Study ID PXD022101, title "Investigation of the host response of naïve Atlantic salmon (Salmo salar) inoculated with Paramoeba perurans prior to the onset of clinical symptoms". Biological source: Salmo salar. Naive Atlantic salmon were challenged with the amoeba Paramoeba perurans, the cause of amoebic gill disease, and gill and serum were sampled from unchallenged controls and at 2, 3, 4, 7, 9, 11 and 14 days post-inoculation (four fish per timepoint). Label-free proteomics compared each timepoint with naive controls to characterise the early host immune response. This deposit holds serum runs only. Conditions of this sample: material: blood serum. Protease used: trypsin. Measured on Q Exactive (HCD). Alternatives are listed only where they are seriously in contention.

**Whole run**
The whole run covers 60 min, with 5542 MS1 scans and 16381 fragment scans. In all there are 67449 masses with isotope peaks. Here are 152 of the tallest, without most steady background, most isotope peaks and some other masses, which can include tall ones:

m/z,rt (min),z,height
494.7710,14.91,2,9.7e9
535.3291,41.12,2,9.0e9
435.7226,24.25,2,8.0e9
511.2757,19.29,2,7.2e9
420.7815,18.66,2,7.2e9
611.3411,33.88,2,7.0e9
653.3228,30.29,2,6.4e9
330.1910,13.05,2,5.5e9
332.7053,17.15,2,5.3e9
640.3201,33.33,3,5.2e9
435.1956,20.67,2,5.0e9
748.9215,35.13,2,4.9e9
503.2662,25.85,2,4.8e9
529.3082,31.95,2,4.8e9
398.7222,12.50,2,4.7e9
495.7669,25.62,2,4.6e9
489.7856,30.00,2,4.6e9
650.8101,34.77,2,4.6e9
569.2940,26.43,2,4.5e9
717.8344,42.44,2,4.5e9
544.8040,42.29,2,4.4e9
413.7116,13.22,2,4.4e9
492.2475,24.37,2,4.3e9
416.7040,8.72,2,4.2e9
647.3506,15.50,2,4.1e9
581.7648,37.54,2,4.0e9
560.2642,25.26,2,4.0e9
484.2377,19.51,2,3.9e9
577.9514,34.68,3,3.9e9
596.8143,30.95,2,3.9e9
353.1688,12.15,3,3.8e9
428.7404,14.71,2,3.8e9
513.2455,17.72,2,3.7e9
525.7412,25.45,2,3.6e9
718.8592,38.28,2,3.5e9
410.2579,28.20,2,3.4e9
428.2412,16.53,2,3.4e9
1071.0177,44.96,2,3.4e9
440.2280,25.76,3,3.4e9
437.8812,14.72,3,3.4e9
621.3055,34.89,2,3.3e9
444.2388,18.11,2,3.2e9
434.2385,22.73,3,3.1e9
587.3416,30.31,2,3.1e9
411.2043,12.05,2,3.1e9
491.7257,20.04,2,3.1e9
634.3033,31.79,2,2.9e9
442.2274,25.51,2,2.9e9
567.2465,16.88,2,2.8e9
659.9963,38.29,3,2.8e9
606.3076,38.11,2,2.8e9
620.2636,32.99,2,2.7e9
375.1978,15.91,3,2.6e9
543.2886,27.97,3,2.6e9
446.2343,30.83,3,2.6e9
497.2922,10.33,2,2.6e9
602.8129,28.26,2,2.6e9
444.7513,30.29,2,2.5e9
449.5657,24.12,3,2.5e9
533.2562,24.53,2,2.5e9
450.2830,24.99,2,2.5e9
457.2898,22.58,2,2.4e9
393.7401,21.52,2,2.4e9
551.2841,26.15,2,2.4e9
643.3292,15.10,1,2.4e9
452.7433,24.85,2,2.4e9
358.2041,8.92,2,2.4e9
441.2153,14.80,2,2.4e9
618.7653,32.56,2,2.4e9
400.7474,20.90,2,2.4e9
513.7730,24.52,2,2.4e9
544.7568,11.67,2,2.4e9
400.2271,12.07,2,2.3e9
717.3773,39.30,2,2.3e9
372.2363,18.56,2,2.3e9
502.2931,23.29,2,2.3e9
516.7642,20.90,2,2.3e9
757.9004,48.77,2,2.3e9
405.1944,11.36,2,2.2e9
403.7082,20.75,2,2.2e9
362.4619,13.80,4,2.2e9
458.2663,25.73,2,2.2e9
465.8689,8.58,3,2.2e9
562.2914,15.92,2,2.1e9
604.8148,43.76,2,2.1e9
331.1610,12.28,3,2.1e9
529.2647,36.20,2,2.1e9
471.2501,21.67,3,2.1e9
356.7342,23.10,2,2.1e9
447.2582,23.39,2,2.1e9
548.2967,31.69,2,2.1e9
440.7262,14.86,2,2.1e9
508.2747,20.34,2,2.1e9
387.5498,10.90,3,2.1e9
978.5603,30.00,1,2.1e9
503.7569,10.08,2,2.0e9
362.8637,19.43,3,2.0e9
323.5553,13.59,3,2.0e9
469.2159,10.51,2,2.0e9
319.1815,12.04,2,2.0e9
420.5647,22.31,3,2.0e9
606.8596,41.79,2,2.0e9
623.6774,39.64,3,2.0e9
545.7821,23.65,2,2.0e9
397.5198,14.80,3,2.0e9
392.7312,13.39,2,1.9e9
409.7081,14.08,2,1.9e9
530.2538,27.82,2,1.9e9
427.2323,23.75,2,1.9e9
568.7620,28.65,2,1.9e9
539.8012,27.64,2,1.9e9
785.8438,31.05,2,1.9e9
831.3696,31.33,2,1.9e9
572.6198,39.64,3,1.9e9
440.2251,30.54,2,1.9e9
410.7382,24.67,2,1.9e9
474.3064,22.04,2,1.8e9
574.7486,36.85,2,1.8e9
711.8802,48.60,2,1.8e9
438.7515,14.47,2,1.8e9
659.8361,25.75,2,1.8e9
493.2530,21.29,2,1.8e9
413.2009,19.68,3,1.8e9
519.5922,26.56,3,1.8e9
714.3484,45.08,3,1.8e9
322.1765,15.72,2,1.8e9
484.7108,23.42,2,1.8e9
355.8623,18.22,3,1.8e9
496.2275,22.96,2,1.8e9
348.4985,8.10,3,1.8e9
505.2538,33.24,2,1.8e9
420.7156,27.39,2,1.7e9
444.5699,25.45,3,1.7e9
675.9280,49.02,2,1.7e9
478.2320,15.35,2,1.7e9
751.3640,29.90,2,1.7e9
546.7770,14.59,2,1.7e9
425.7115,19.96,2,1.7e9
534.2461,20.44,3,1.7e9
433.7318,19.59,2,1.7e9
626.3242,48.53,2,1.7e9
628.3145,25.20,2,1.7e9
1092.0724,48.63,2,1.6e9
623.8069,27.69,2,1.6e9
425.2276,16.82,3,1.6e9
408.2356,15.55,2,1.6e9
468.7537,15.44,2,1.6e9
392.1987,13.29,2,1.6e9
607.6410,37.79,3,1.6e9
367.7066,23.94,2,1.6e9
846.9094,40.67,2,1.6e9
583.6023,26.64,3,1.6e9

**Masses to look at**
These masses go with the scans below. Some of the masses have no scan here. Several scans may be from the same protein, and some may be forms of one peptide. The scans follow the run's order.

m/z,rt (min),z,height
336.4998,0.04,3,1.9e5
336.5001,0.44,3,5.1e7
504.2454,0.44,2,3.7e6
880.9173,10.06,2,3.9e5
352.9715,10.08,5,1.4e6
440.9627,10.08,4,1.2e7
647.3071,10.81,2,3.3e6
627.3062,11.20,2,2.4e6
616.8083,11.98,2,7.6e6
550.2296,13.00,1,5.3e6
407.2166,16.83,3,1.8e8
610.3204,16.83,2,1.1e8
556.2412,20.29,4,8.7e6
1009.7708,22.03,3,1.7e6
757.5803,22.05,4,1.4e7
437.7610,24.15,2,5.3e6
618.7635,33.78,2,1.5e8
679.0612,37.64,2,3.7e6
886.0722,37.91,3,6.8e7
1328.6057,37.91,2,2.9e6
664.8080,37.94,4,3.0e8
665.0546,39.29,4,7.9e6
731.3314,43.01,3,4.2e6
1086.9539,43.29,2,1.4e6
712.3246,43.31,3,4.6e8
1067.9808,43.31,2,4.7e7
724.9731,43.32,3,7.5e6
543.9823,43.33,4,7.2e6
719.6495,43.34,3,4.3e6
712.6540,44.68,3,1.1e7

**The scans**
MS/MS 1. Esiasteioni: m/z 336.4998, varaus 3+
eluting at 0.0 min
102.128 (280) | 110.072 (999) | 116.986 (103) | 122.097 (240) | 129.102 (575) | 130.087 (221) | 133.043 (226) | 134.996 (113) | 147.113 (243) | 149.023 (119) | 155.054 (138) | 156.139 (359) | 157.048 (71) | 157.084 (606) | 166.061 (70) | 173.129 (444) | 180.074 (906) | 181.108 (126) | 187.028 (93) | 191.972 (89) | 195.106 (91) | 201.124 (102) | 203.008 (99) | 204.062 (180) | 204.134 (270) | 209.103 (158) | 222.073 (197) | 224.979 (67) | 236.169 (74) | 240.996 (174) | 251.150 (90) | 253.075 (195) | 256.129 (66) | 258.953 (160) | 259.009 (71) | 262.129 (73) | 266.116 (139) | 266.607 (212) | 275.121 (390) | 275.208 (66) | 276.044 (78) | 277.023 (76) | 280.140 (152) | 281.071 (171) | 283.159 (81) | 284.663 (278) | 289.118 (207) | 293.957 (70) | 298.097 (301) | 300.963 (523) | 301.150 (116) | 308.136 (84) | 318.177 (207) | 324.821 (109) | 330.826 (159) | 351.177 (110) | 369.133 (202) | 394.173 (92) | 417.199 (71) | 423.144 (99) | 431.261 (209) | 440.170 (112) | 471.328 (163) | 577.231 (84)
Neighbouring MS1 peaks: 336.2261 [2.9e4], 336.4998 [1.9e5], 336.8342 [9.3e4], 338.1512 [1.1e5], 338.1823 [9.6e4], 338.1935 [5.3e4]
Putative peptide: C[+57.0215]HAAHLNGK
Confidence: almost certain
Competing matches: none
Source protein: Fibrinogen gamma chain (fgg, A0A1S3RF10)
Identified fragments:
- 110.072: Imm-H
- 129.102: y1-H2O
- 130.087: y1-NH3
- 133.043: a1
- 147.113: y1
- 204.134: y2
- 280.140: int HAA
- 284.663: y5 2+
- 289.118: b5 2+
- 298.097: b2
- 301.150: y3-NH3
- 318.177: y3
- 330.826: parent-NH3 3+
- 369.133: b3
- 394.173: b7-NH3 2+
- 417.199: int HAAH
- 431.261: y4
- 440.170: b4
- 577.231: b5

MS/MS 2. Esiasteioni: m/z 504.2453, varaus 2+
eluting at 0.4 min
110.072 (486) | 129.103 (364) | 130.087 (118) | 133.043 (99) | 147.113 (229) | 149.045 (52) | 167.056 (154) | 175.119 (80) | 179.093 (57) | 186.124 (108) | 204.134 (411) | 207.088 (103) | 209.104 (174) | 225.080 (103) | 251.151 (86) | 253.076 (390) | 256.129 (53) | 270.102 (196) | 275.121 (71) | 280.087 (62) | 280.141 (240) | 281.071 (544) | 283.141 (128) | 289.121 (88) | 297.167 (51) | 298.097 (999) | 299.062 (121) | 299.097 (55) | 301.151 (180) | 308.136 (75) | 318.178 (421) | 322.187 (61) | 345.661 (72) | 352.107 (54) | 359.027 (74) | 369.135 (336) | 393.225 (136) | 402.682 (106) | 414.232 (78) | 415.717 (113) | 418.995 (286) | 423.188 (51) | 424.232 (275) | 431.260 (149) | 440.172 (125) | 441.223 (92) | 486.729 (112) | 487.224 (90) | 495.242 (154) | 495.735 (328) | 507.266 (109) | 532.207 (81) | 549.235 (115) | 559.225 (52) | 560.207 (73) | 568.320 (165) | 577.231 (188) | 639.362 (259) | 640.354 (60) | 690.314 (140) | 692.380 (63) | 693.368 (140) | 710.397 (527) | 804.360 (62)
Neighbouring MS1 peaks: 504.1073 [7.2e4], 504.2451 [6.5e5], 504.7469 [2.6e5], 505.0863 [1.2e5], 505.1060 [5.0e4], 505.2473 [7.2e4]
Same neutral mass as scan 1, in a different charge state and at about the same time. Recurring here: that scan's b3, b4, b5, b5 2+, y1, y2, y3 and y4.
Putative peptide: C[+57.0215]HAAHLNGK
Confidence: almost certain
Competing matches: none
Source protein: Fibrinogen gamma chain (fgg, A0A1S3RF10)
Identified fragments:
- 110.072: Imm-H
- 129.103: y1-H2O
- 130.087: y1-NH3
- 133.043: a1
- 147.113: y1
- 186.124: y2-H2O
- 204.134: y2
- 209.104: int HA
- 251.151: int HL
- 270.102: a2
- 280.087: b2-H2O
- 280.141: int HAA
- 289.121: b5 2+
- 298.097: b2
- 301.151: y3-NH3
- 318.178: y3
- 322.187: int AHL
- 345.661: b6 2+
- 369.135: b3
- 393.225: int AAHL
- 402.682: b7 2+
- 414.232: y4-NH3
- 415.717: y8-NH3 2+
- 424.232: y8 2+
- 431.260: y4
- 440.172: b4
- 495.242: parent-H2O 2+
- 495.735: parent-NH3 2+
- 549.235: a5
- 559.225: b5-H2O
- 568.320: y5
- 577.231: b5
- 639.362: y6
- 690.314: b6
- 693.368: y7-NH3
- 710.397: y7
- 804.360: b7

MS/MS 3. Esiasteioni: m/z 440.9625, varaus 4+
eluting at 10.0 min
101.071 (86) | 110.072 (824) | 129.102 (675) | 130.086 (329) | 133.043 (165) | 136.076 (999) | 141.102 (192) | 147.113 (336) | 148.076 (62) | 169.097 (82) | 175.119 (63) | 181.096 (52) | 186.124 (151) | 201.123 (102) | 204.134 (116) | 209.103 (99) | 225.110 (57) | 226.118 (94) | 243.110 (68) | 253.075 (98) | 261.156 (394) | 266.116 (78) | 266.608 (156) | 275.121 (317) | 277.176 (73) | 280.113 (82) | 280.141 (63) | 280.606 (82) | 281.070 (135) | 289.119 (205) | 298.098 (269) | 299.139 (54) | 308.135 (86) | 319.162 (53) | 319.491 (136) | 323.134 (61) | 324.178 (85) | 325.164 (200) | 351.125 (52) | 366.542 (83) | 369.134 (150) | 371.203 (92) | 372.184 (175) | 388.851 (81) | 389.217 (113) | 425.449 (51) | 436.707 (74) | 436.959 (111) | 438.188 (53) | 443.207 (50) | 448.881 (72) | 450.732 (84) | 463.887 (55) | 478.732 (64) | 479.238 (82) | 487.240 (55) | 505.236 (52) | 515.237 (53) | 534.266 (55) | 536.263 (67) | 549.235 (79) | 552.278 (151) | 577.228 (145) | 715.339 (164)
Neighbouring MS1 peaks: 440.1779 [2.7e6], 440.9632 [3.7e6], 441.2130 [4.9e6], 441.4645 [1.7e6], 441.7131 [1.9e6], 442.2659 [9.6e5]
Against scan 1, the neutral mass is about 753.34 Da heavier. Shared peaks include that scan's b2, b3, b5, b5 2+, y1 and y2.
Putative peptide: C[+57.0215]HAAHLNGK[+57.0215]YYQGGK
Confidence: highly likely
Competing matches: none
Source protein: Fibrinogen gamma chain (fgg, A0A1S3RF10)
Identified fragments:
- 101.071: Imm-Q
- 110.072: Imm-H
- 129.102: y1-H2O
- 130.086: y1-NH3
- 133.043: a1
- 136.076: Imm-Y
- 147.113: y1
- 186.124: y2-H2O
- 204.134: y2
- 209.103: int HA
- 243.110: int QGG
- 261.156: y3
- 280.113: b5-H2O 2+
- 280.141: int HAA
- 289.119: b5 2+
- 298.098: b2
- 351.125: b3-H2O
- 369.134: b3
- 371.203: y4-H2O
- 372.184: y4-NH3
- 389.217: y4
- 436.707: parent-NH3 4+
- 436.959: parent-NH3 4+ iso1
- 450.732: y7 2+
- 479.238: y8 2+
- 515.237: b9-NH3 2+
- 534.266: y14 3+
- 536.263: y9 2+
- 549.235: a5
- 552.278: y5
- 577.228: b5
- 715.339: y6

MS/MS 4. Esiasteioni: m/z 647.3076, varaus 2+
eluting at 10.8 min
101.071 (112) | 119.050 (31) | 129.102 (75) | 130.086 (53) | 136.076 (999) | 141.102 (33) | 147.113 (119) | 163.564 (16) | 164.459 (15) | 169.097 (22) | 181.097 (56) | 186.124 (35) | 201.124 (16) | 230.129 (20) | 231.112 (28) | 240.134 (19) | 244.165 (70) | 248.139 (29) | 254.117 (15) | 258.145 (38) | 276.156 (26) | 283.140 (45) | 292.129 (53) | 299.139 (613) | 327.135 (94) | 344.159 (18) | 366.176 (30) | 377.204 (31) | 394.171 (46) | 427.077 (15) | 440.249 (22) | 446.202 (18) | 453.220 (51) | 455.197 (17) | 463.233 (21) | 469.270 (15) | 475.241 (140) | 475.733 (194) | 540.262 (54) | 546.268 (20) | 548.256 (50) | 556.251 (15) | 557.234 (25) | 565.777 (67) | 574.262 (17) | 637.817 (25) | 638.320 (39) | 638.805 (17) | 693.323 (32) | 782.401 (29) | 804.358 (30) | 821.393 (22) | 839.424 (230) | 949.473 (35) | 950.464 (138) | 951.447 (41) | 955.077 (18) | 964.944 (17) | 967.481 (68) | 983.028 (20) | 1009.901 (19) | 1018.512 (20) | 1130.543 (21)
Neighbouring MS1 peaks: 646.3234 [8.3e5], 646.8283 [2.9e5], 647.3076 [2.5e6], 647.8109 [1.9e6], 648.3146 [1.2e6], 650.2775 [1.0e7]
Putative peptide: YYQGGK[+57.0215]YTEK
Confidence: more likely than not
Competing matches: none
Source protein: Fibrinogen gamma chain (fgg, A0A1S3RF10), if the peptide is right
Identified fragments:
- 101.071: Imm-Q
- 129.102: y1-H2O
- 130.086: y1-NH3
- 136.076: Imm-Y
- 147.113: y1
- 258.145: y2-H2O
- 276.156: y2
- 292.129: int YQ
- 299.139: a2
- 327.135: b2
- 377.204: y3
- 455.197: b3
- 463.233: int GGK[+57.0215]Y
- 475.241: y8-H2O 2+
- 475.733: y8-NH3 2+
- 540.262: y4
- 565.777: y9 2+
- 574.262: b9 2+
- 638.805: parent-NH3 2+
- 782.401: y6
- 839.424: y7
- 949.473: y8-H2O
- 950.464: y8-NH3
- 967.481: y8
- 1130.543: y9

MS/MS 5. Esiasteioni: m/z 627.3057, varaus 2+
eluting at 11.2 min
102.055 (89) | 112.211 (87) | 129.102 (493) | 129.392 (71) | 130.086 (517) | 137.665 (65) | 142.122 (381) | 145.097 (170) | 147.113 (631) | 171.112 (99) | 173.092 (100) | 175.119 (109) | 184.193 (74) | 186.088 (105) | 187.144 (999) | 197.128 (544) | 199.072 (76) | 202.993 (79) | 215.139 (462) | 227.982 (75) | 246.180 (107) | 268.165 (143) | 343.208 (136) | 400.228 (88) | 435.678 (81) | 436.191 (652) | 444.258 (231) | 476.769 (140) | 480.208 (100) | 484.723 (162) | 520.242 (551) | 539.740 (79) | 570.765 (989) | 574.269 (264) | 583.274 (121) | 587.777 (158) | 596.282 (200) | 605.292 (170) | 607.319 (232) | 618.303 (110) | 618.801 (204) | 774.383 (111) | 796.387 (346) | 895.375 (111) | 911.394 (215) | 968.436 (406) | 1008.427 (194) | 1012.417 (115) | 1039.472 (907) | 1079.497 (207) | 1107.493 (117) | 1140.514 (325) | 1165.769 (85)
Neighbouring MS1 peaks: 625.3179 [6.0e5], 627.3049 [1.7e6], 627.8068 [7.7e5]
Putative peptide: ITAGDGQQTGGVK plus a sodium ion in place of a proton (+21.982 Da), site not determined
Confidence: highly likely
Competing matches: none
Source protein: Fibrinogen gamma chain (fgg, A0A1S3RF10)
Identified fragments:
- 129.102: y1-H2O
- 130.086: y1-NH3
- 145.097: int TA-CO
- 147.113: y1
- 173.092: int TA
- 186.088: int GQ
- 187.144: a2
- 197.128: b2-H2O
- 215.139: b2
- 246.180: y2
- 268.165: b3-H2O
- 480.208: b5
- 484.723: y10 2+
- 520.242: y11 2+
- 570.765: y12 2+
- 618.303: parent-H2O 2+
- 618.801: parent-NH3 2+
- 968.436: y10
- 1008.427: b11
- 1039.472: y11
- 1107.493: b12
- 1140.514: y12

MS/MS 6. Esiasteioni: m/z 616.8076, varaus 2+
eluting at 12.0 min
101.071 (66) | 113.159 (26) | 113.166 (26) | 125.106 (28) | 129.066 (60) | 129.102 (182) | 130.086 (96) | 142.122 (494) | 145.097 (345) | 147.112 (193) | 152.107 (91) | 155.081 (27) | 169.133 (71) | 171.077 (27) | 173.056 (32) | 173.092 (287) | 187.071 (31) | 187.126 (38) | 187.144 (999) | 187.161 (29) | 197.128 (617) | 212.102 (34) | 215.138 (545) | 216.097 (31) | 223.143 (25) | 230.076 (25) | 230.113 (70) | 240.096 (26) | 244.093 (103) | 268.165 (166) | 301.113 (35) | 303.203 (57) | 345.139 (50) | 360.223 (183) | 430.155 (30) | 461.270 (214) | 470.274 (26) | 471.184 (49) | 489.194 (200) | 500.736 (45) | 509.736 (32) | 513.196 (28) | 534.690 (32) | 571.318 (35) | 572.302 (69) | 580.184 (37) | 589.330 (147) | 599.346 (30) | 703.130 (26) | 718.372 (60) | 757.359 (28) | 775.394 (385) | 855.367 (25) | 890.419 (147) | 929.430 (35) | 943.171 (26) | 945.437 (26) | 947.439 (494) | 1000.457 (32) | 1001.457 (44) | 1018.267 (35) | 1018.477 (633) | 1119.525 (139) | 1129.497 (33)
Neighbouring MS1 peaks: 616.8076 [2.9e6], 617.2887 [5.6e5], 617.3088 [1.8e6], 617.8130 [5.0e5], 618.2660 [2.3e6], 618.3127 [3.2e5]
Compared with scan 5, this peptide measures about 21.00 Da lighter. Shared peaks include that scan's b2 and y1. Shifted by that mass: that scan's y10 to 947.439, y11 to 1018.477, y12 to 1119.525.
Putative peptide: ITAGDGQ[+0.9840]QTGGVK
Confidence: almost certain
Competing matches: none
Source protein: Fibrinogen gamma chain (fgg, A0A1S3RF10)
Identified fragments:
- 101.071: Imm-Q
- 129.066: int AG
- 129.102: y1-H2O
- 130.086: y1-NH3
- 145.097: int TA-CO
- 147.112: y1
- 155.081: int TA-H2O
- 173.056: int GD
- 173.092: int TA
- 187.071: int GQ[+0.9840]
- 187.144: a2
- 197.128: b2-H2O
- 212.102: int QT-H2O
- 215.138: b2
- 216.097: int TGG
- 230.076: int GDG
- 230.113: int QT
- 244.093: int AGD
- 268.165: b3-H2O
- 301.113: int AGDG
- 303.203: y3
- 345.139: int TAGD
- 360.223: y4
- 430.155: int DGQ[+0.9840]Q
- 461.270: y5
- 500.736: y11-H2O 2+
- 571.318: y6-H2O
- 572.302: y6-NH3
- 589.330: y6
- 718.372: y7
- 775.394: y8
- 890.419: y9
- 929.430: y10-H2O
- 947.439: y10
- 1001.457: y11-NH3
- 1018.477: y11
- 1119.525: y12

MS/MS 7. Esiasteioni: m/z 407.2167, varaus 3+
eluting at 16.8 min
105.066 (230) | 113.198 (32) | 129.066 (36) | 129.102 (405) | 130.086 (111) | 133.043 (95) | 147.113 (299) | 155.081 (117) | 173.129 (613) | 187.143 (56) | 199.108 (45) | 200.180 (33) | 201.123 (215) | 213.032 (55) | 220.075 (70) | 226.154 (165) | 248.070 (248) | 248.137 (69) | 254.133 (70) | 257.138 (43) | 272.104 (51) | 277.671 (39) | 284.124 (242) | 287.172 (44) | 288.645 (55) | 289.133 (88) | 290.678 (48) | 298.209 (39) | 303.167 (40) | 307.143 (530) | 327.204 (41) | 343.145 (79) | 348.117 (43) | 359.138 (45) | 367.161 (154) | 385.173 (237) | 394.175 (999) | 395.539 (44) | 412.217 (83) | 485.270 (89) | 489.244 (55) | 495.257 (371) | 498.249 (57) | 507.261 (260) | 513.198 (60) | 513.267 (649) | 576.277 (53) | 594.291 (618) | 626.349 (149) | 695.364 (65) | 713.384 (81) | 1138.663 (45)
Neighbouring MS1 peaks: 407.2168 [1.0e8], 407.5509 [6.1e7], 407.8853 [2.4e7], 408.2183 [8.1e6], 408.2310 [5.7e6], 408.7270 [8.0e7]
Putative peptide: AGGRGARSISC[+57.0215]K
Confidence: almost certain
Competing matches: none
Source protein: Inhibitory synaptic factor 2A-like (LOC106607400, A0A1S3S645)
Identified fragments:
- 129.066: b2
- 129.102: y1-H2O
- 130.086: y1-NH3
- 133.043: Imm-C(cam)
- 147.113: y1
- 173.129: int SI-CO
- 201.123: int SI
- 220.075: int SC[+57.0215]-CO
- 248.070: int SC[+57.0215]
- 254.133: y4 2+
- 288.645: y5-H2O 2+
- 289.133: y5-NH3 2+
- 307.143: y2
- 394.175: y3
- 489.244: y4-H2O
- 507.261: y4
- 576.277: y5-H2O
- 594.291: y5
- 626.349: b7
- 695.364: b8-H2O
- 713.384: b8

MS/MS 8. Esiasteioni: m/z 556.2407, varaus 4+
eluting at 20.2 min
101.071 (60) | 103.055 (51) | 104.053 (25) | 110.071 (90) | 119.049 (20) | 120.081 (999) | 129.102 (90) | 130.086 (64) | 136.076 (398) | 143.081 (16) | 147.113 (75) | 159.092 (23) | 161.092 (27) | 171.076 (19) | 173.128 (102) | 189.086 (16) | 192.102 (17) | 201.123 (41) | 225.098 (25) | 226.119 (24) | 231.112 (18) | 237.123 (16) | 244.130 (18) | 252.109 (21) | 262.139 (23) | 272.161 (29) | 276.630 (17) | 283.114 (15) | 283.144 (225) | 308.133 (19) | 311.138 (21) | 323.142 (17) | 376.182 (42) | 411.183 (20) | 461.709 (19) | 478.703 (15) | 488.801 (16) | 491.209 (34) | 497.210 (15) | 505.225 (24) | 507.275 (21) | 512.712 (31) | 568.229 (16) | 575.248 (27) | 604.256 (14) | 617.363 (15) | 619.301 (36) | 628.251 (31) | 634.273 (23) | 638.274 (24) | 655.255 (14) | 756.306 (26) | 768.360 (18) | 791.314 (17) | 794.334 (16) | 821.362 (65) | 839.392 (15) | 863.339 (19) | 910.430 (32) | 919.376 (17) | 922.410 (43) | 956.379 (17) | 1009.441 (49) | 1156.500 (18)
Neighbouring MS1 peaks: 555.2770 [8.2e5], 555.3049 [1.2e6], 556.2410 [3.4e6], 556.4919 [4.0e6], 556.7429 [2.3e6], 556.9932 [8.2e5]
Putative peptide: FYTSHNGMQFSTSDKDNDK
Confidence: almost certain
Competing matches: none
Source protein: Fibrinogen gamma chain (fgg, A0A1S3RF10)
Identified fragments:
- 101.071: Imm-Q
- 104.053: Imm-M
- 110.071: Imm-H
- 120.081: Imm-F
- 129.102: y1-H2O
- 130.086: y1-NH3
- 136.076: Imm-Y
- 147.113: y1
- 161.092: int TS-CO
- 171.076: int TS-H2O
- 189.086: int TS
- 225.098: int SH
- 244.130: y2-H2O
- 252.109: int HN
- 262.139: y2
- 283.144: a2
- 311.138: b2
- 376.182: y3
- 411.183: y7 2+
- 461.709: y8 2+
- 491.209: y4
- 505.225: y9 2+
- 575.248: y15 3+
- 604.256: y16 3+
- 619.301: y5
- 634.273: y11-NH3 2+
- 821.362: y7
- 922.410: y8
- 1009.441: y9
- 1156.500: y10

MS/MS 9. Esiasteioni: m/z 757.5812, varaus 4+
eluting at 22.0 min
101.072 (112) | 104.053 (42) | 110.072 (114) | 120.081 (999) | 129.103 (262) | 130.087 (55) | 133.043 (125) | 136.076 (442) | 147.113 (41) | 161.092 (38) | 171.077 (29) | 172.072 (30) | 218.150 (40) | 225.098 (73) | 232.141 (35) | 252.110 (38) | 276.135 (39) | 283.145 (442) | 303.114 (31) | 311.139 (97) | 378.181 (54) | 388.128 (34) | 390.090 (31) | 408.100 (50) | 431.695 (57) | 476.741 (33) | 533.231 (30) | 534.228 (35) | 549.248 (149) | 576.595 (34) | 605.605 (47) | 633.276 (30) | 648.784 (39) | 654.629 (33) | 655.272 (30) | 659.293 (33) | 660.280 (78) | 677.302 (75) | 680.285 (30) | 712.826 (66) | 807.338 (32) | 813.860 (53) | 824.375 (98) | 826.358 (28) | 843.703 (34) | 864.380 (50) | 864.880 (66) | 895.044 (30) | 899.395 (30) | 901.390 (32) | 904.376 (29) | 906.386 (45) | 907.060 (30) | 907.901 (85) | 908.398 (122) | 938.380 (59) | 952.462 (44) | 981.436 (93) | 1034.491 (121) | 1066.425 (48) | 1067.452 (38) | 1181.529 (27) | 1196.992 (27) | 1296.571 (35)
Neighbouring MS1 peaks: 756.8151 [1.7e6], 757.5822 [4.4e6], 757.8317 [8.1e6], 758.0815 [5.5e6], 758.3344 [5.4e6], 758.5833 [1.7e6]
Compared with scan 8, the neutral mass is about 805.36 Da heavier. Shared peaks include scan 8's b2 and y1. Moved by the same mass, divided by the ion's charge: that scan's y3 to 1181.529 (y10 here), y4 to 1296.571 (y11 here), y7 2+ to 813.860 (y14 2+ here), y8 2+ to 864.380 (y15 2+ here), y9 2+ to 907.901 (y16 2+ here).
Putative peptide: FYTSHNGMQFSTSDKDNDKFQGNC[+57.0215]AK
Confidence: almost certain
Competing matches: none
Source protein: Fibrinogen gamma chain (fgg, A0A1S3RF10)
Identified fragments:
- 101.072: Imm-Q
- 104.053: Imm-M
- 110.072: Imm-H
- 120.081: Imm-F
- 129.103: y1-H2O
- 130.087: y1-NH3
- 133.043: Imm-C(cam)
- 136.076: Imm-Y
- 147.113: y1
- 172.072: int NG
- 218.150: y2
- 225.098: int SH
- 252.110: int HN
- 276.135: int QF
- 283.145: a2
- 303.114: int NGM
- 311.139: b2
- 378.181: y3
- 476.741: y8 2+
- 549.248: y5
- 576.595: y15 3+
- 605.605: y16 3+
- 648.784: y11 2+
- 654.629: y17 3+
- 660.280: y6-NH3
- 677.302: y6
- 712.826: y12 2+
- 807.338: b7
- 813.860: y14 2+
- 824.375: y7
- 843.703: y22 3+
- 864.380: y15 2+
- 864.880: y15 2+ iso1
- 899.395: y16-NH3 2+
- 906.386: y24 3+
- 907.901: y16 2+
- 908.398: y16 2+ iso1
- 938.380: b8
- 952.462: y8
- 981.436: y17 2+
- 1066.425: b9
- 1181.529: y10
- 1296.571: y11

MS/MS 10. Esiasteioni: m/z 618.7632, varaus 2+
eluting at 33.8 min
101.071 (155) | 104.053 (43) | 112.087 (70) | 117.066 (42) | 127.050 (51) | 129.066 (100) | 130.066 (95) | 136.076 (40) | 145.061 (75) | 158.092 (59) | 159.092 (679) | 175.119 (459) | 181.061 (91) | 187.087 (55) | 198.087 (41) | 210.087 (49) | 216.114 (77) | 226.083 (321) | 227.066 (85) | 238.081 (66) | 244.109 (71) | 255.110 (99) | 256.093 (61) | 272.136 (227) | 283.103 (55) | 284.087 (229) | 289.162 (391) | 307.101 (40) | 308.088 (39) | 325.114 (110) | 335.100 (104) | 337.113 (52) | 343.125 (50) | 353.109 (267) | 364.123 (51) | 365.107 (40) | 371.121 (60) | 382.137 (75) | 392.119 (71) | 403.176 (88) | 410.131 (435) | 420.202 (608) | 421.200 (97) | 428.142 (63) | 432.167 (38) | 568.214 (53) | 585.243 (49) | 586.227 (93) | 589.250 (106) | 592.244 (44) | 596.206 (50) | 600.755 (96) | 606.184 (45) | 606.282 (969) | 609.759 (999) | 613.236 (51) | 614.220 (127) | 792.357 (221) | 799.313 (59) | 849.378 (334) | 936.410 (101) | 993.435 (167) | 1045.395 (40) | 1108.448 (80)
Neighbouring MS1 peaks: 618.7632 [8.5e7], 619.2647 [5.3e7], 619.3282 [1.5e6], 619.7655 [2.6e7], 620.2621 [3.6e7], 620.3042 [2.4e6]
Putative peptide: QDGSGWWMNR
Confidence: almost certain
Competing matches: none
Source protein: Fibrinogen gamma chain (fgg, A0A1S3RF10)
Identified fragments:
- 101.071: a1
- 104.053: Imm-M
- 112.087: Imm-R-NH3
- 117.066: int GS-CO
- 127.050: int GS-H2O
- 145.061: int GS
- 158.092: y1-NH3
- 159.092: Imm-W
- 175.119: y1
- 216.114: int GW-CO
- 226.083: b2-H2O
- 227.066: b2-NH3
- 244.109: int GW
- 272.136: y2-NH3
- 283.103: b3-H2O
- 284.087: b3-NH3
- 289.162: y2
- 371.121: b4-NH3
- 403.176: y3-NH3
- 420.202: y3
- 428.142: b5-NH3
- 432.167: int WMN
- 589.250: y4-NH3
- 606.282: y4
- 609.759: parent-H2O 2+
- 613.236: b6-H2O
- 614.220: b6-NH3
- 792.357: y5
- 799.313: b7-H2O
- 849.378: y6
- 936.410: y7
- 993.435: y8
- 1045.395: b9-NH3
- 1108.448: y9

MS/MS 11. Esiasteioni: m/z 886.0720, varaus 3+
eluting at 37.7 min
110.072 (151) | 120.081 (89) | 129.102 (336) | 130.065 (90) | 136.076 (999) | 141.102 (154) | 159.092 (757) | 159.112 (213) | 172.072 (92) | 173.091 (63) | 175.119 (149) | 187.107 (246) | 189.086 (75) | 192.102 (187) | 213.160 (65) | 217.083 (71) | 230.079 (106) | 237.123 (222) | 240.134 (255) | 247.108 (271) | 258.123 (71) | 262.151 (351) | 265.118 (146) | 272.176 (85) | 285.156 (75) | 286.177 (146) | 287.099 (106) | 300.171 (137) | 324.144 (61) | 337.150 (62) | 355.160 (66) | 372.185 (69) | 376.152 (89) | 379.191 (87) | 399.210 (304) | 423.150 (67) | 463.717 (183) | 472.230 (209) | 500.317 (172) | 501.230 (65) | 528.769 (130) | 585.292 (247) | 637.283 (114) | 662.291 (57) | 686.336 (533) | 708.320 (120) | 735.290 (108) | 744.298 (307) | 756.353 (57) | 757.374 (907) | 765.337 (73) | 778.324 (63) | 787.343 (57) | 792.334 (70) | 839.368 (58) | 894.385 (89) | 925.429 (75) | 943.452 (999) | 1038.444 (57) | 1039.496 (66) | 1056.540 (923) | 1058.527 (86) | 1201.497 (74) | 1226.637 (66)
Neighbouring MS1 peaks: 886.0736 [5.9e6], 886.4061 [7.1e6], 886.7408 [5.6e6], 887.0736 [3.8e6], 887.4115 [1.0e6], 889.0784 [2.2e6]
Putative peptide: YTEKDAGESGYDNGIIWATWHSR
Confidence: almost certain
Competing matches: none
Source protein: Fibrinogen gamma chain (fgg, A0A1S3RF10)
Identified fragments:
- 110.072: Imm-H
- 136.076: Imm-Y
- 159.092: Imm-W
- 172.072: int NG
- 173.091: int AT
- 175.119: y1
- 189.086: int ES-CO
- 217.083: int ES
- 230.079: int DN
- 237.123: a2
- 247.108: b2-H2O
- 258.123: int WA
- 262.151: y2
- 265.118: b2
- 272.176: int IW-CO
- 285.156: int NGI
- 287.099: int DNG
- 300.171: int IW
- 324.144: int WH
- 376.152: b3-H2O
- 379.191: y6 2+
- 399.210: y3
- 423.150: int SGYD
- 463.717: y7-NH3 2+
- 472.230: y7 2+
- 528.769: y8 2+
- 585.292: y4
- 637.283: b5
- 686.336: y5
- 708.320: b6
- 735.290: b14-H2O 2+
- 744.298: b14 2+
- 757.374: y6
- 765.337: b7
- 792.334: b15-NH3 2+
- 894.385: b8
- 943.452: y7
- 1038.444: b10
- 1056.540: y8
- 1201.497: b11
- 1226.637: y10

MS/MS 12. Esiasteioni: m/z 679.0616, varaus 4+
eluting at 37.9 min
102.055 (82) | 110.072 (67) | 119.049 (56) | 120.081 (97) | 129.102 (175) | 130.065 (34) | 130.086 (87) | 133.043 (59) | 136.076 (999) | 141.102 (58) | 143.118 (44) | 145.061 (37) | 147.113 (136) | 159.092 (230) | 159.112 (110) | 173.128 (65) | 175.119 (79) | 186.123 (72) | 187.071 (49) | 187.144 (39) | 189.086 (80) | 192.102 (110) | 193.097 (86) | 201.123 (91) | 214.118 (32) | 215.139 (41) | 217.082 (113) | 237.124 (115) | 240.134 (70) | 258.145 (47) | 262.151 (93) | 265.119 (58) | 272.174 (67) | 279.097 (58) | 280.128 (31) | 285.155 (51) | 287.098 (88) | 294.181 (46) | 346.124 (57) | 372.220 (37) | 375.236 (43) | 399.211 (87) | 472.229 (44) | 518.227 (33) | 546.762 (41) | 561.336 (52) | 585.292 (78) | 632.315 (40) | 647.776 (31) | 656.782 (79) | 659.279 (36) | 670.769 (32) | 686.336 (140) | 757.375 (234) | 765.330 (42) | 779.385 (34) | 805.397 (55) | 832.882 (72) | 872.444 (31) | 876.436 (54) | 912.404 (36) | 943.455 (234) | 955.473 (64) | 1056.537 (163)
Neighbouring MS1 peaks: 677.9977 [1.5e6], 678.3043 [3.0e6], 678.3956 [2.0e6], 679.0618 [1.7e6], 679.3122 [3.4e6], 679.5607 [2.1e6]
Putative peptide: YTEK[+57.0215]DAGESGYDNGIIWATWHSR
Confidence: less likely
Competing matches: none
Source protein: Fibrinogen gamma chain (fgg, A0A1S3RF10), if the peptide is right
Identified fragments:
- 102.055: Imm-E
- 110.072: Imm-H
- 136.076: Imm-Y
- 145.061: int SG
- 159.092: Imm-W
- 175.119: y1
- 187.071: int DA
- 189.086: int ES-CO
- 217.082: int ES
- 237.124: a2
- 262.151: y2
- 265.119: b2
- 279.097: int YD
- 285.155: int NGI
- 287.098: int DNG
- 399.211: y3
- 472.229: y7 2+
- 585.292: y4
- 686.336: y5
- 757.375: y6
- 943.455: y7
- 1056.537: y8

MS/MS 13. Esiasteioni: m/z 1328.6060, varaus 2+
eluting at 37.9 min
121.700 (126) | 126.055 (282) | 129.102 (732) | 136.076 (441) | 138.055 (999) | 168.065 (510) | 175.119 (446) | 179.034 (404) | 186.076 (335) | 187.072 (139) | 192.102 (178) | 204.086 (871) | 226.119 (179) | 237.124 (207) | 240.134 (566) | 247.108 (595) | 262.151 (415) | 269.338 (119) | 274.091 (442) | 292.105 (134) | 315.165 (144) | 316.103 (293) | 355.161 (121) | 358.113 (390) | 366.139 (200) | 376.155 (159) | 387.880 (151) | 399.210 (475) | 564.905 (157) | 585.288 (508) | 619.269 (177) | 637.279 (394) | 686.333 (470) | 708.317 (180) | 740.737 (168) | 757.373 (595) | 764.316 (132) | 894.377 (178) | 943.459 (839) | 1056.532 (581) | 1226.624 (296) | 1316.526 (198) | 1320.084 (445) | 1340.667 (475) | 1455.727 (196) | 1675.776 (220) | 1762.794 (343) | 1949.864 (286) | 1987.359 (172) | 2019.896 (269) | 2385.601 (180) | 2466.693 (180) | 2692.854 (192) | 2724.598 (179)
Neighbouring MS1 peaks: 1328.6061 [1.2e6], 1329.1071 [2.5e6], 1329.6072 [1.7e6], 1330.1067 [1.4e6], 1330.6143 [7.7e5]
Same neutral mass as scan 11, in a different charge state and at about the same time. Shared peaks include scan 11's y2, y3, y4, y5, y6, y7, y8 and y10.
Putative peptide: YTEKDAGESGYDNGIIWATWHSR
Confidence: almost certain
Competing matches: none
Source protein: Fibrinogen gamma chain (fgg, A0A1S3RF10)
Identified fragments:
- 136.076: Imm-Y
- 175.119: y1
- 187.072: int DA
- 237.124: a2
- 247.108: b2-H2O
- 262.151: y2
- 315.165: int KDA
- 376.155: b3-H2O
- 399.210: y3
- 585.288: y4
- 619.269: b5-H2O
- 637.279: b5
- 686.333: y5
- 708.317: b6
- 757.373: y6
- 894.377: b8
- 943.459: y7
- 1056.532: y8
- 1226.624: y10
- 1316.526: b12
- 1320.084: parent-NH3 2+
- 1340.667: y11
- 1455.727: y12
- 1675.776: y14
- 2019.896: y18

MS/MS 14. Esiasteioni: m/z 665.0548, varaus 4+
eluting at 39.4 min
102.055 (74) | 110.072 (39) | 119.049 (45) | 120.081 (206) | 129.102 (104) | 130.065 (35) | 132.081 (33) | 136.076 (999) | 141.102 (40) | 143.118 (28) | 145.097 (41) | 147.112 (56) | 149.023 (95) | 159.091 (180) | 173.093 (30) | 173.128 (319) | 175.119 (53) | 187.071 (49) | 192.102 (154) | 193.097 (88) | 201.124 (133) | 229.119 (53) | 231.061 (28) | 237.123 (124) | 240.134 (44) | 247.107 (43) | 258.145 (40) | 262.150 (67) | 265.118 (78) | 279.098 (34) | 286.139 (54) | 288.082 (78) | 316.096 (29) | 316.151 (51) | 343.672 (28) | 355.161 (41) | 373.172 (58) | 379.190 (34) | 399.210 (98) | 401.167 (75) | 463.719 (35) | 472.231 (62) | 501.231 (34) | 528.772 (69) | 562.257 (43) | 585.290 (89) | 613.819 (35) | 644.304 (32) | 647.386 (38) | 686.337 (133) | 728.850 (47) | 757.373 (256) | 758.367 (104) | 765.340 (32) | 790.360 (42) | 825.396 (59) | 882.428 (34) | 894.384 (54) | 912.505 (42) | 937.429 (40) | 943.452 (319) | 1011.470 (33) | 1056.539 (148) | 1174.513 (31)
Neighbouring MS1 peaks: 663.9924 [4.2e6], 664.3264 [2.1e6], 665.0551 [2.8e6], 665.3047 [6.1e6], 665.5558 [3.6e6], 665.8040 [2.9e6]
Against scan 13, the neutral mass is about 0.99 Da heavier. The peaks in common include that scan's y1, y2, y3, y4, y5, y6, y7 and y8.
Putative peptide: YTEKDAGESGYDN[+0.9840]GIIWATWHSR
Confidence: highly likely
Competing matches: none
Source protein: Fibrinogen gamma chain (fgg, A0A1S3RF10)
Identified fragments:
- 102.055: Imm-E
- 110.072: Imm-H
- 136.076: Imm-Y
- 145.097: int AT-CO
- 159.091: Imm-W
- 173.093: int AT
- 175.119: y1
- 187.071: int DA
- 231.061: int DN[+0.9840]
- 237.123: a2
- 240.134: int EK-H2O
- 247.107: b2-H2O
- 258.145: int EK
- 262.150: y2
- 265.118: b2
- 279.098: int YD
- 286.139: int N[+0.9840]GI
- 288.082: int DN[+0.9840]G
- 343.672: y5 2+
- 355.161: int EKD-H2O
- 373.172: int EKD
- 379.190: y6 2+
- 399.210: y3
- 401.167: int DN[+0.9840]GI
- 463.719: y7-NH3 2+
- 472.231: y7 2+
- 528.772: y8 2+
- 585.290: y4
- 613.819: y10 2+
- 686.337: y5
- 728.850: y12 2+
- 757.373: y6
- 765.340: b7
- 894.384: b8
- 943.452: y7
- 1056.539: y8

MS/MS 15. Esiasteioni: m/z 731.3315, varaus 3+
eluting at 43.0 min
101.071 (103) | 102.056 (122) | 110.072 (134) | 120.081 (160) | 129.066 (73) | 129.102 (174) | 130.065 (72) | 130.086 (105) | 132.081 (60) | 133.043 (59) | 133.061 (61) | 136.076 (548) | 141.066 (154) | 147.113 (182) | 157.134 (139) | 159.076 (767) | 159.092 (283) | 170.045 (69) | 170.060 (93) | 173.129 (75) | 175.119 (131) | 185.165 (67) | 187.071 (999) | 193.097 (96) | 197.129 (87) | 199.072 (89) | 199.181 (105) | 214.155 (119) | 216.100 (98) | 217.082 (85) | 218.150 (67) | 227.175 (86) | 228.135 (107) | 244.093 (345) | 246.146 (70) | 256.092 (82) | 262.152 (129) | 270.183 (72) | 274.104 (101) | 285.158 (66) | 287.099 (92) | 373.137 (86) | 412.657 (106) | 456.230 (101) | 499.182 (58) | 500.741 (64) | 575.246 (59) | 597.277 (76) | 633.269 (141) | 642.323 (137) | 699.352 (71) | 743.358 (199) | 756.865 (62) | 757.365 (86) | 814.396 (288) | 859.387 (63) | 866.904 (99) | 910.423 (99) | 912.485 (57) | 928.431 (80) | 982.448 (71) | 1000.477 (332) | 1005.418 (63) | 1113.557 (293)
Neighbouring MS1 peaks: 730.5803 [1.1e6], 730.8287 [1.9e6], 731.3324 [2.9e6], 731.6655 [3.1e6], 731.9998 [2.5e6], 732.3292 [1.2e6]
Against scan 11, this peptide measures about 464.22 Da lighter. Recurring here: scan 11's y1 and y2. Shifted by that mass: scan 11's b6 to 244.093 (b3 here).
Putative peptide: DAGESGYDNGIIWATWH[+57.0215]SR
Confidence: highly likely
Competing matches: none
Source protein: Fibrinogen gamma chain (fgg, A0A1S3RF10)
Identified fragments:
- 101.071: int AG-CO
- 102.056: Imm-E
- 110.072: Imm-H
- 129.066: int AG
- 136.076: Imm-Y
- 159.076: a2
- 159.092: Imm-W
- 175.119: y1
- 187.071: b2
- 199.072: int ES-H2O
- 199.181: int II-CO
- 216.100: a3
- 217.082: int ES
- 227.175: int II
- 244.093: b3
- 256.092: int GES-H2O
- 262.152: y2
- 274.104: int GES
- 285.158: int NGI
- 287.099: int DNG
- 373.137: b4
- 456.230: y3
- 499.182: b6-H2O
- 500.741: y7 2+
- 699.352: y11 2+
- 743.358: y5
- 756.865: y12 2+
- 757.365: y12 2+ iso1
- 814.396: y6
- 866.904: y14 2+
- 910.423: y15 2+
- 1000.477: y7
- 1113.557: y8

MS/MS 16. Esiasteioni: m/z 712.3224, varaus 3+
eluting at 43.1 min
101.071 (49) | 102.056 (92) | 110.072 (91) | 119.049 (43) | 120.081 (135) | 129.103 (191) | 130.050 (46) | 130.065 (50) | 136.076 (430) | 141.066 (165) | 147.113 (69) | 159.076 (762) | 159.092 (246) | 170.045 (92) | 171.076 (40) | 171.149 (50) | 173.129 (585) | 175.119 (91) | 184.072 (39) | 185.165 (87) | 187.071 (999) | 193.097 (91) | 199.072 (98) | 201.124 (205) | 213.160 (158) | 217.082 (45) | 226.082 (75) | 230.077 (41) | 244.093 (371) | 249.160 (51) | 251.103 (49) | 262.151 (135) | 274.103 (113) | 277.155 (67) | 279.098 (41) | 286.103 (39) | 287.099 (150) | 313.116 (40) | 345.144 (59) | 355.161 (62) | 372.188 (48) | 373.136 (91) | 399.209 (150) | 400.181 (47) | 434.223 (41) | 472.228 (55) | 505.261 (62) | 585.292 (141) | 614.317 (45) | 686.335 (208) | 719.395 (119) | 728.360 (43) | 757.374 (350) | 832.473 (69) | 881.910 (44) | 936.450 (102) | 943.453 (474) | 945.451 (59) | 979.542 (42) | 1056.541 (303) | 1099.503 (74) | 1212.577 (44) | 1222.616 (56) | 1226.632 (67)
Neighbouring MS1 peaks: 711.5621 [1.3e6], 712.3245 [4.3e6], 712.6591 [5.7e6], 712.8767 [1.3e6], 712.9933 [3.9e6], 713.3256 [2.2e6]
Relative to scan 15, the neutral mass is about 57.03 Da lighter. The peaks in common include scan 15's b2, b3, b4, y1 and y2. Shifted by that mass, divided by the ion's charge: scan 15's y3 to 399.209, y5 to 686.335, y6 to 757.374, y7 to 943.453, y7 2+ to 472.228.
Putative peptide: DAGESGYDNGIIWATWHSR
Confidence: almost certain
Competing matches: none
Source protein: Fibrinogen gamma chain (fgg, A0A1S3RF10)
Identified fragments:
- 102.056: Imm-E
- 110.072: Imm-H
- 136.076: Imm-Y
- 159.076: a2
- 159.092: Imm-W
- 175.119: y1
- 187.071: b2
- 199.072: int ES-H2O
- 217.082: int ES
- 226.082: b3-H2O
- 230.077: int DN
- 244.093: b3
- 251.103: int YD-CO
- 262.151: y2
- 274.103: int GES
- 279.098: int YD
- 287.099: int DNG
- 373.136: b4
- 399.209: y3
- 400.181: int DNGI
- 472.228: y7 2+
- 585.292: y4
- 686.335: y5
- 728.360: y12 2+
- 757.374: y6
- 881.910: y15 2+
- 943.453: y7
- 1056.541: y8
- 1226.632: y10

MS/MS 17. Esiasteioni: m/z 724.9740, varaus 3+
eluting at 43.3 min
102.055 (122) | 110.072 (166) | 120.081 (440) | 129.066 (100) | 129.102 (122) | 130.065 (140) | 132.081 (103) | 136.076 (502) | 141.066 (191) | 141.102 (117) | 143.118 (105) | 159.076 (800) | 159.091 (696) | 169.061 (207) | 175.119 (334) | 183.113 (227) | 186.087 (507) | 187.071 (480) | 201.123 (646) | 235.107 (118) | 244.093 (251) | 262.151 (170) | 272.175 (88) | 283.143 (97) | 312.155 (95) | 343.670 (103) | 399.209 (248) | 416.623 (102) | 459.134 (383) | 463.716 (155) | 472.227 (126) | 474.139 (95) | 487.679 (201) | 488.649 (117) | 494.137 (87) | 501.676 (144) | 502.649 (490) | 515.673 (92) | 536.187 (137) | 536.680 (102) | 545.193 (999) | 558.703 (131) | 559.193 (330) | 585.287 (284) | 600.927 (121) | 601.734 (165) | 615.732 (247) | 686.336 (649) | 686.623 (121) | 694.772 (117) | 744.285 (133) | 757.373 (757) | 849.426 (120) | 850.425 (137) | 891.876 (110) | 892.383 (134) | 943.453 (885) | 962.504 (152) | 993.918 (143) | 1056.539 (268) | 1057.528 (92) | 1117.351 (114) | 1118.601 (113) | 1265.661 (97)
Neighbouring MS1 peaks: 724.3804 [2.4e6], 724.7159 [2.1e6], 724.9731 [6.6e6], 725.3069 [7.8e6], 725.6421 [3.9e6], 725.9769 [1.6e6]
Relative to scan 15, the neutral mass is about 19.07 Da lighter. Shared peaks include scan 15's b2, b3, y1 and y2.
Putative peptide: DAGESGYDNGIIWATWHSR with a calcium ion in place of two protons (+37.947 Da); the site is not settled
Confidence: highly likely
Competing matches: none
Source protein: Fibrinogen gamma chain (fgg, A0A1S3RF10)
Identified fragments:
- 102.055: Imm-E
- 110.072: Imm-H
- 129.066: int AG
- 136.076: Imm-Y
- 159.076: a2
- 159.091: Imm-W
- 169.061: b2-H2O
- 175.119: y1
- 187.071: b2
- 244.093: b3
- 262.151: y2
- 343.670: y5 2+
- 399.209: y3
- 463.716: y7-NH3 2+
- 472.227: y7 2+
- 585.287: y4
- 686.336: y5
- 757.373: y6
- 891.876: y15-H2O 2+
- 892.383: y15-NH3 2+
- 943.453: y7
- 993.918: y17 2+
- 1056.539: y8

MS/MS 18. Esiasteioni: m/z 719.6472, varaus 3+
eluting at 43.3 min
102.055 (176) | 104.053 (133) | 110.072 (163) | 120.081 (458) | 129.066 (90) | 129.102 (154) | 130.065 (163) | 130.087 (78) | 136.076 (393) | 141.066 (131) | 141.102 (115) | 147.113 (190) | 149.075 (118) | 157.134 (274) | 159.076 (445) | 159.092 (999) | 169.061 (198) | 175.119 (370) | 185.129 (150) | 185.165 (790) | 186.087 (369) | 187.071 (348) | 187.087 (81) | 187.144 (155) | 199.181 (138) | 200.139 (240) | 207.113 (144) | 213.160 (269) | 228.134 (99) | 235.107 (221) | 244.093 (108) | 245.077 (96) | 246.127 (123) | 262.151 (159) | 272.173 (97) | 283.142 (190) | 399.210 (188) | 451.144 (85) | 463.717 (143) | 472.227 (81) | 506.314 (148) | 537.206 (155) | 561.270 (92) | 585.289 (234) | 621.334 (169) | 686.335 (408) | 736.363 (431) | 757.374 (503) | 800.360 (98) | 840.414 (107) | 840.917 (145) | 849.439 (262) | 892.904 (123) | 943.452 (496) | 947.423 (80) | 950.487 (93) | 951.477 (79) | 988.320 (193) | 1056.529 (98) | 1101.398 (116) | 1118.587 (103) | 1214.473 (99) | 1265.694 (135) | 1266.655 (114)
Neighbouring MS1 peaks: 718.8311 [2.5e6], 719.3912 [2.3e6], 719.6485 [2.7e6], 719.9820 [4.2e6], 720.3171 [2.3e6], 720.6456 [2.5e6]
Against scan 16, this peptide measures about 21.97 Da heavier. Recurring here: scan 16's y2, y3, y4, y5, y6, y7, y7 2+ and y8. Shifted by that mass, divided by the ion's charge: scan 16's y15 2+ to 892.904.
Putative peptide: DAGESGYDNGIIWATWHSR, carrying a sodium ion in place of a proton (+21.982 Da) at an undetermined site
Confidence: highly likely
Competing matches: none
Source protein: Fibrinogen gamma chain (fgg, A0A1S3RF10)
Identified fragments:
- 102.055: Imm-E
- 110.072: Imm-H
- 129.066: int AG
- 136.076: Imm-Y
- 159.076: a2
- 159.092: Imm-W
- 169.061: b2-H2O
- 175.119: y1
- 187.071: b2
- 244.093: b3
- 262.151: y2
- 399.210: y3
- 463.717: y7-NH3 2+
- 472.227: y7 2+
- 585.289: y4
- 686.335: y5
- 757.374: y6
- 892.904: y15 2+
- 943.452: y7
- 988.320: b10
- 1056.529: y8
- 1101.398: b11

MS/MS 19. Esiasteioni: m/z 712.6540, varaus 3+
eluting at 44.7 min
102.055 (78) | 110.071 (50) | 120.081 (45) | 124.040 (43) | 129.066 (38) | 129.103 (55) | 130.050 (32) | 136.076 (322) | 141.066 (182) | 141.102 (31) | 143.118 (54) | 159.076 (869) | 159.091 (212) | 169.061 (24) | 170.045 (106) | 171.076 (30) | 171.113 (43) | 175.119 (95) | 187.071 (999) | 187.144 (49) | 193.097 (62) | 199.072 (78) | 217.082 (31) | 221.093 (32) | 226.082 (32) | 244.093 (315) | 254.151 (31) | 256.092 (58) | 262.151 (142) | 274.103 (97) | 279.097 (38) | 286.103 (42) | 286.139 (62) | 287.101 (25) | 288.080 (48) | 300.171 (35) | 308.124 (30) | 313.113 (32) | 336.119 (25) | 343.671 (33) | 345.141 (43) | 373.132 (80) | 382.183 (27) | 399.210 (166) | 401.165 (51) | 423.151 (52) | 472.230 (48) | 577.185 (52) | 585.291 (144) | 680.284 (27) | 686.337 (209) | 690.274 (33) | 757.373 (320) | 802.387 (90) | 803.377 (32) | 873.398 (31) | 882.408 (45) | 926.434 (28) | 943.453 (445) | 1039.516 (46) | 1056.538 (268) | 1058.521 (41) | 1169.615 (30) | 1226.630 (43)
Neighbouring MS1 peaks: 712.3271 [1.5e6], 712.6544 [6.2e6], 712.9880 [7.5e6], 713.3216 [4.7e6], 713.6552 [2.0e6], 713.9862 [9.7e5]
Relative to scan 16, this peptide measures about 0.99 Da heavier. Shared peaks include that scan's y2, y3, y4, y5, y6, y7, y7 2+ and y8. Shifted by that mass, divided by the ion's charge: scan 16's y15 2+ to 882.408.
Putative peptide: DAGESGYDN[+0.9840]GIIWATWHSR
Confidence: highly likely
Competing matches: none
Source protein: Fibrinogen gamma chain (fgg, A0A1S3RF10)
Identified fragments:
- 102.055: Imm-E
- 110.071: Imm-H
- 129.066: int AG
- 136.076: Imm-Y
- 143.118: int GI-CO
- 159.076: a2
- 159.091: Imm-W
- 169.061: b2-H2O
- 171.113: int GI
- 175.119: y1
- 187.071: b2
- 193.097: int GY-CO
- 199.072: int ES-H2O
- 217.082: int ES
- 221.093: int GY
- 226.082: b3-H2O
- 244.093: b3
- 256.092: int GES-H2O
- 262.151: y2
- 274.103: int GES
- 279.097: int YD
- 286.139: int N[+0.9840]GI
- 288.080: int DN[+0.9840]G
- 300.171: int IW
- 308.124: int SGY
- 336.119: int GYD
- 343.671: y5 2+
- 345.141: a4
- 373.132: b4
- 382.183: y3-NH3
- 399.210: y3
- 401.165: int DN[+0.9840]GI
- 423.151: int SGYD
- 472.230: y7 2+
- 585.291: y4
- 686.337: y5
- 757.373: y6
- 873.398: y15-H2O 2+
- 882.408: y15 2+
- 926.434: y7-NH3
- 943.453: y7
- 1039.516: y8-NH3
- 1056.538: y8
- 1169.615: y9

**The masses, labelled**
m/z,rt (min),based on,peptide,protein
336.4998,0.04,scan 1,C[+57.0215]HAAHLNGK,fgg
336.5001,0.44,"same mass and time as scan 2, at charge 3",C[+57.0215]HAAHLNGK,fgg
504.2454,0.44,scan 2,C[+57.0215]HAAHLNGK,fgg
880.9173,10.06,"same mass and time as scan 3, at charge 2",C[+57.0215]HAAHLNGK[+57.0215]YYQGGK,fgg
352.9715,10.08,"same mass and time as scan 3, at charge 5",C[+57.0215]HAAHLNGK[+57.0215]YYQGGK,fgg
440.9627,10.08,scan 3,C[+57.0215]HAAHLNGK[+57.0215]YYQGGK,fgg
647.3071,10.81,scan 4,YYQGGK[+57.0215]YTEK (uncertain),"fgg, if the peptide is right"
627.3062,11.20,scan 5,ITAGDGQQTGGVK with a sodium ion in place of a proton (+21.982 Da) (unlocalised),fgg
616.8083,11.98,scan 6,ITAGDGQ[+0.9840]QTGGVK,fgg
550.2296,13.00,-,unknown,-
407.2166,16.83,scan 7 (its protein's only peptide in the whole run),AGGRGARSISC[+57.0215]K,Inhibitory synaptic factor 2A-like (A0A1S3S645) (rests on one peptide)
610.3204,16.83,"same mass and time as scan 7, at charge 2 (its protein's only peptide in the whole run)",AGGRGARSISC[+57.0215]K,Inhibitory synaptic factor 2A-like (A0A1S3S645) (rests on one peptide)
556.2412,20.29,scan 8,FYTSHNGMQFSTSDKDNDK,fgg
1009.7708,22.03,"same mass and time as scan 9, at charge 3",FYTSHNGMQFSTSDKDNDKFQGNC[+57.0215]AK,fgg
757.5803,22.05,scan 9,FYTSHNGMQFSTSDKDNDKFQGNC[+57.0215]AK,fgg
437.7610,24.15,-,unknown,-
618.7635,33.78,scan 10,QDGSGWWMNR,fgg
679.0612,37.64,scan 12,YTEK[+57.0215]DAGESGYDNGIIWATWHSR (only a guess),"fgg, if the peptide is right"
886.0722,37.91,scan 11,YTEKDAGESGYDNGIIWATWHSR,fgg
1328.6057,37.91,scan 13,YTEKDAGESGYDNGIIWATWHSR,fgg
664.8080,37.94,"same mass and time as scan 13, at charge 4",YTEKDAGESGYDNGIIWATWHSR,fgg
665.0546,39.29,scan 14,YTEKDAGESGYDN[+0.9840]GIIWATWHSR,fgg
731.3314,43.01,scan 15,DAGESGYDNGIIWATWH[+57.0215]SR,fgg
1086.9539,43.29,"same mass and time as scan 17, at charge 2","DAGESGYDNGIIWATWHSR, carrying a calcium ion in place of two protons (+37.947 Da) at an undetermined site",fgg
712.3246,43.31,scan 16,DAGESGYDNGIIWATWHSR,fgg
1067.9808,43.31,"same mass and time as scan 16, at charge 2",DAGESGYDNGIIWATWHSR,fgg
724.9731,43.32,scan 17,"DAGESGYDNGIIWATWHSR and a calcium ion in place of two protons (+37.947 Da), position not fixed by the fragments",fgg
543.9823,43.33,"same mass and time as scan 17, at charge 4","DAGESGYDNGIIWATWHSR, carrying a calcium ion in place of two protons (+37.947 Da) at an undetermined site",fgg
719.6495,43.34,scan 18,DAGESGYDNGIIWATWHSR with a sodium ion in place of a proton (+21.982 Da) (unlocalised),fgg
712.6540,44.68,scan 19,DAGESGYDN[+0.9840]GIIWATWHSR,fgg

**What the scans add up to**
- Scans 1, 2, 3, 5, 6, 8, 9, 10, 11, 13, 14, 15, 16, 17, 18 and 19: 8 peptides of Fibrinogen gamma chain (fgg, A0A1S3RF10). These scans cover residues 322-395 and 412-424 of its 429 residues. Scans 4 and 12 may belong here too.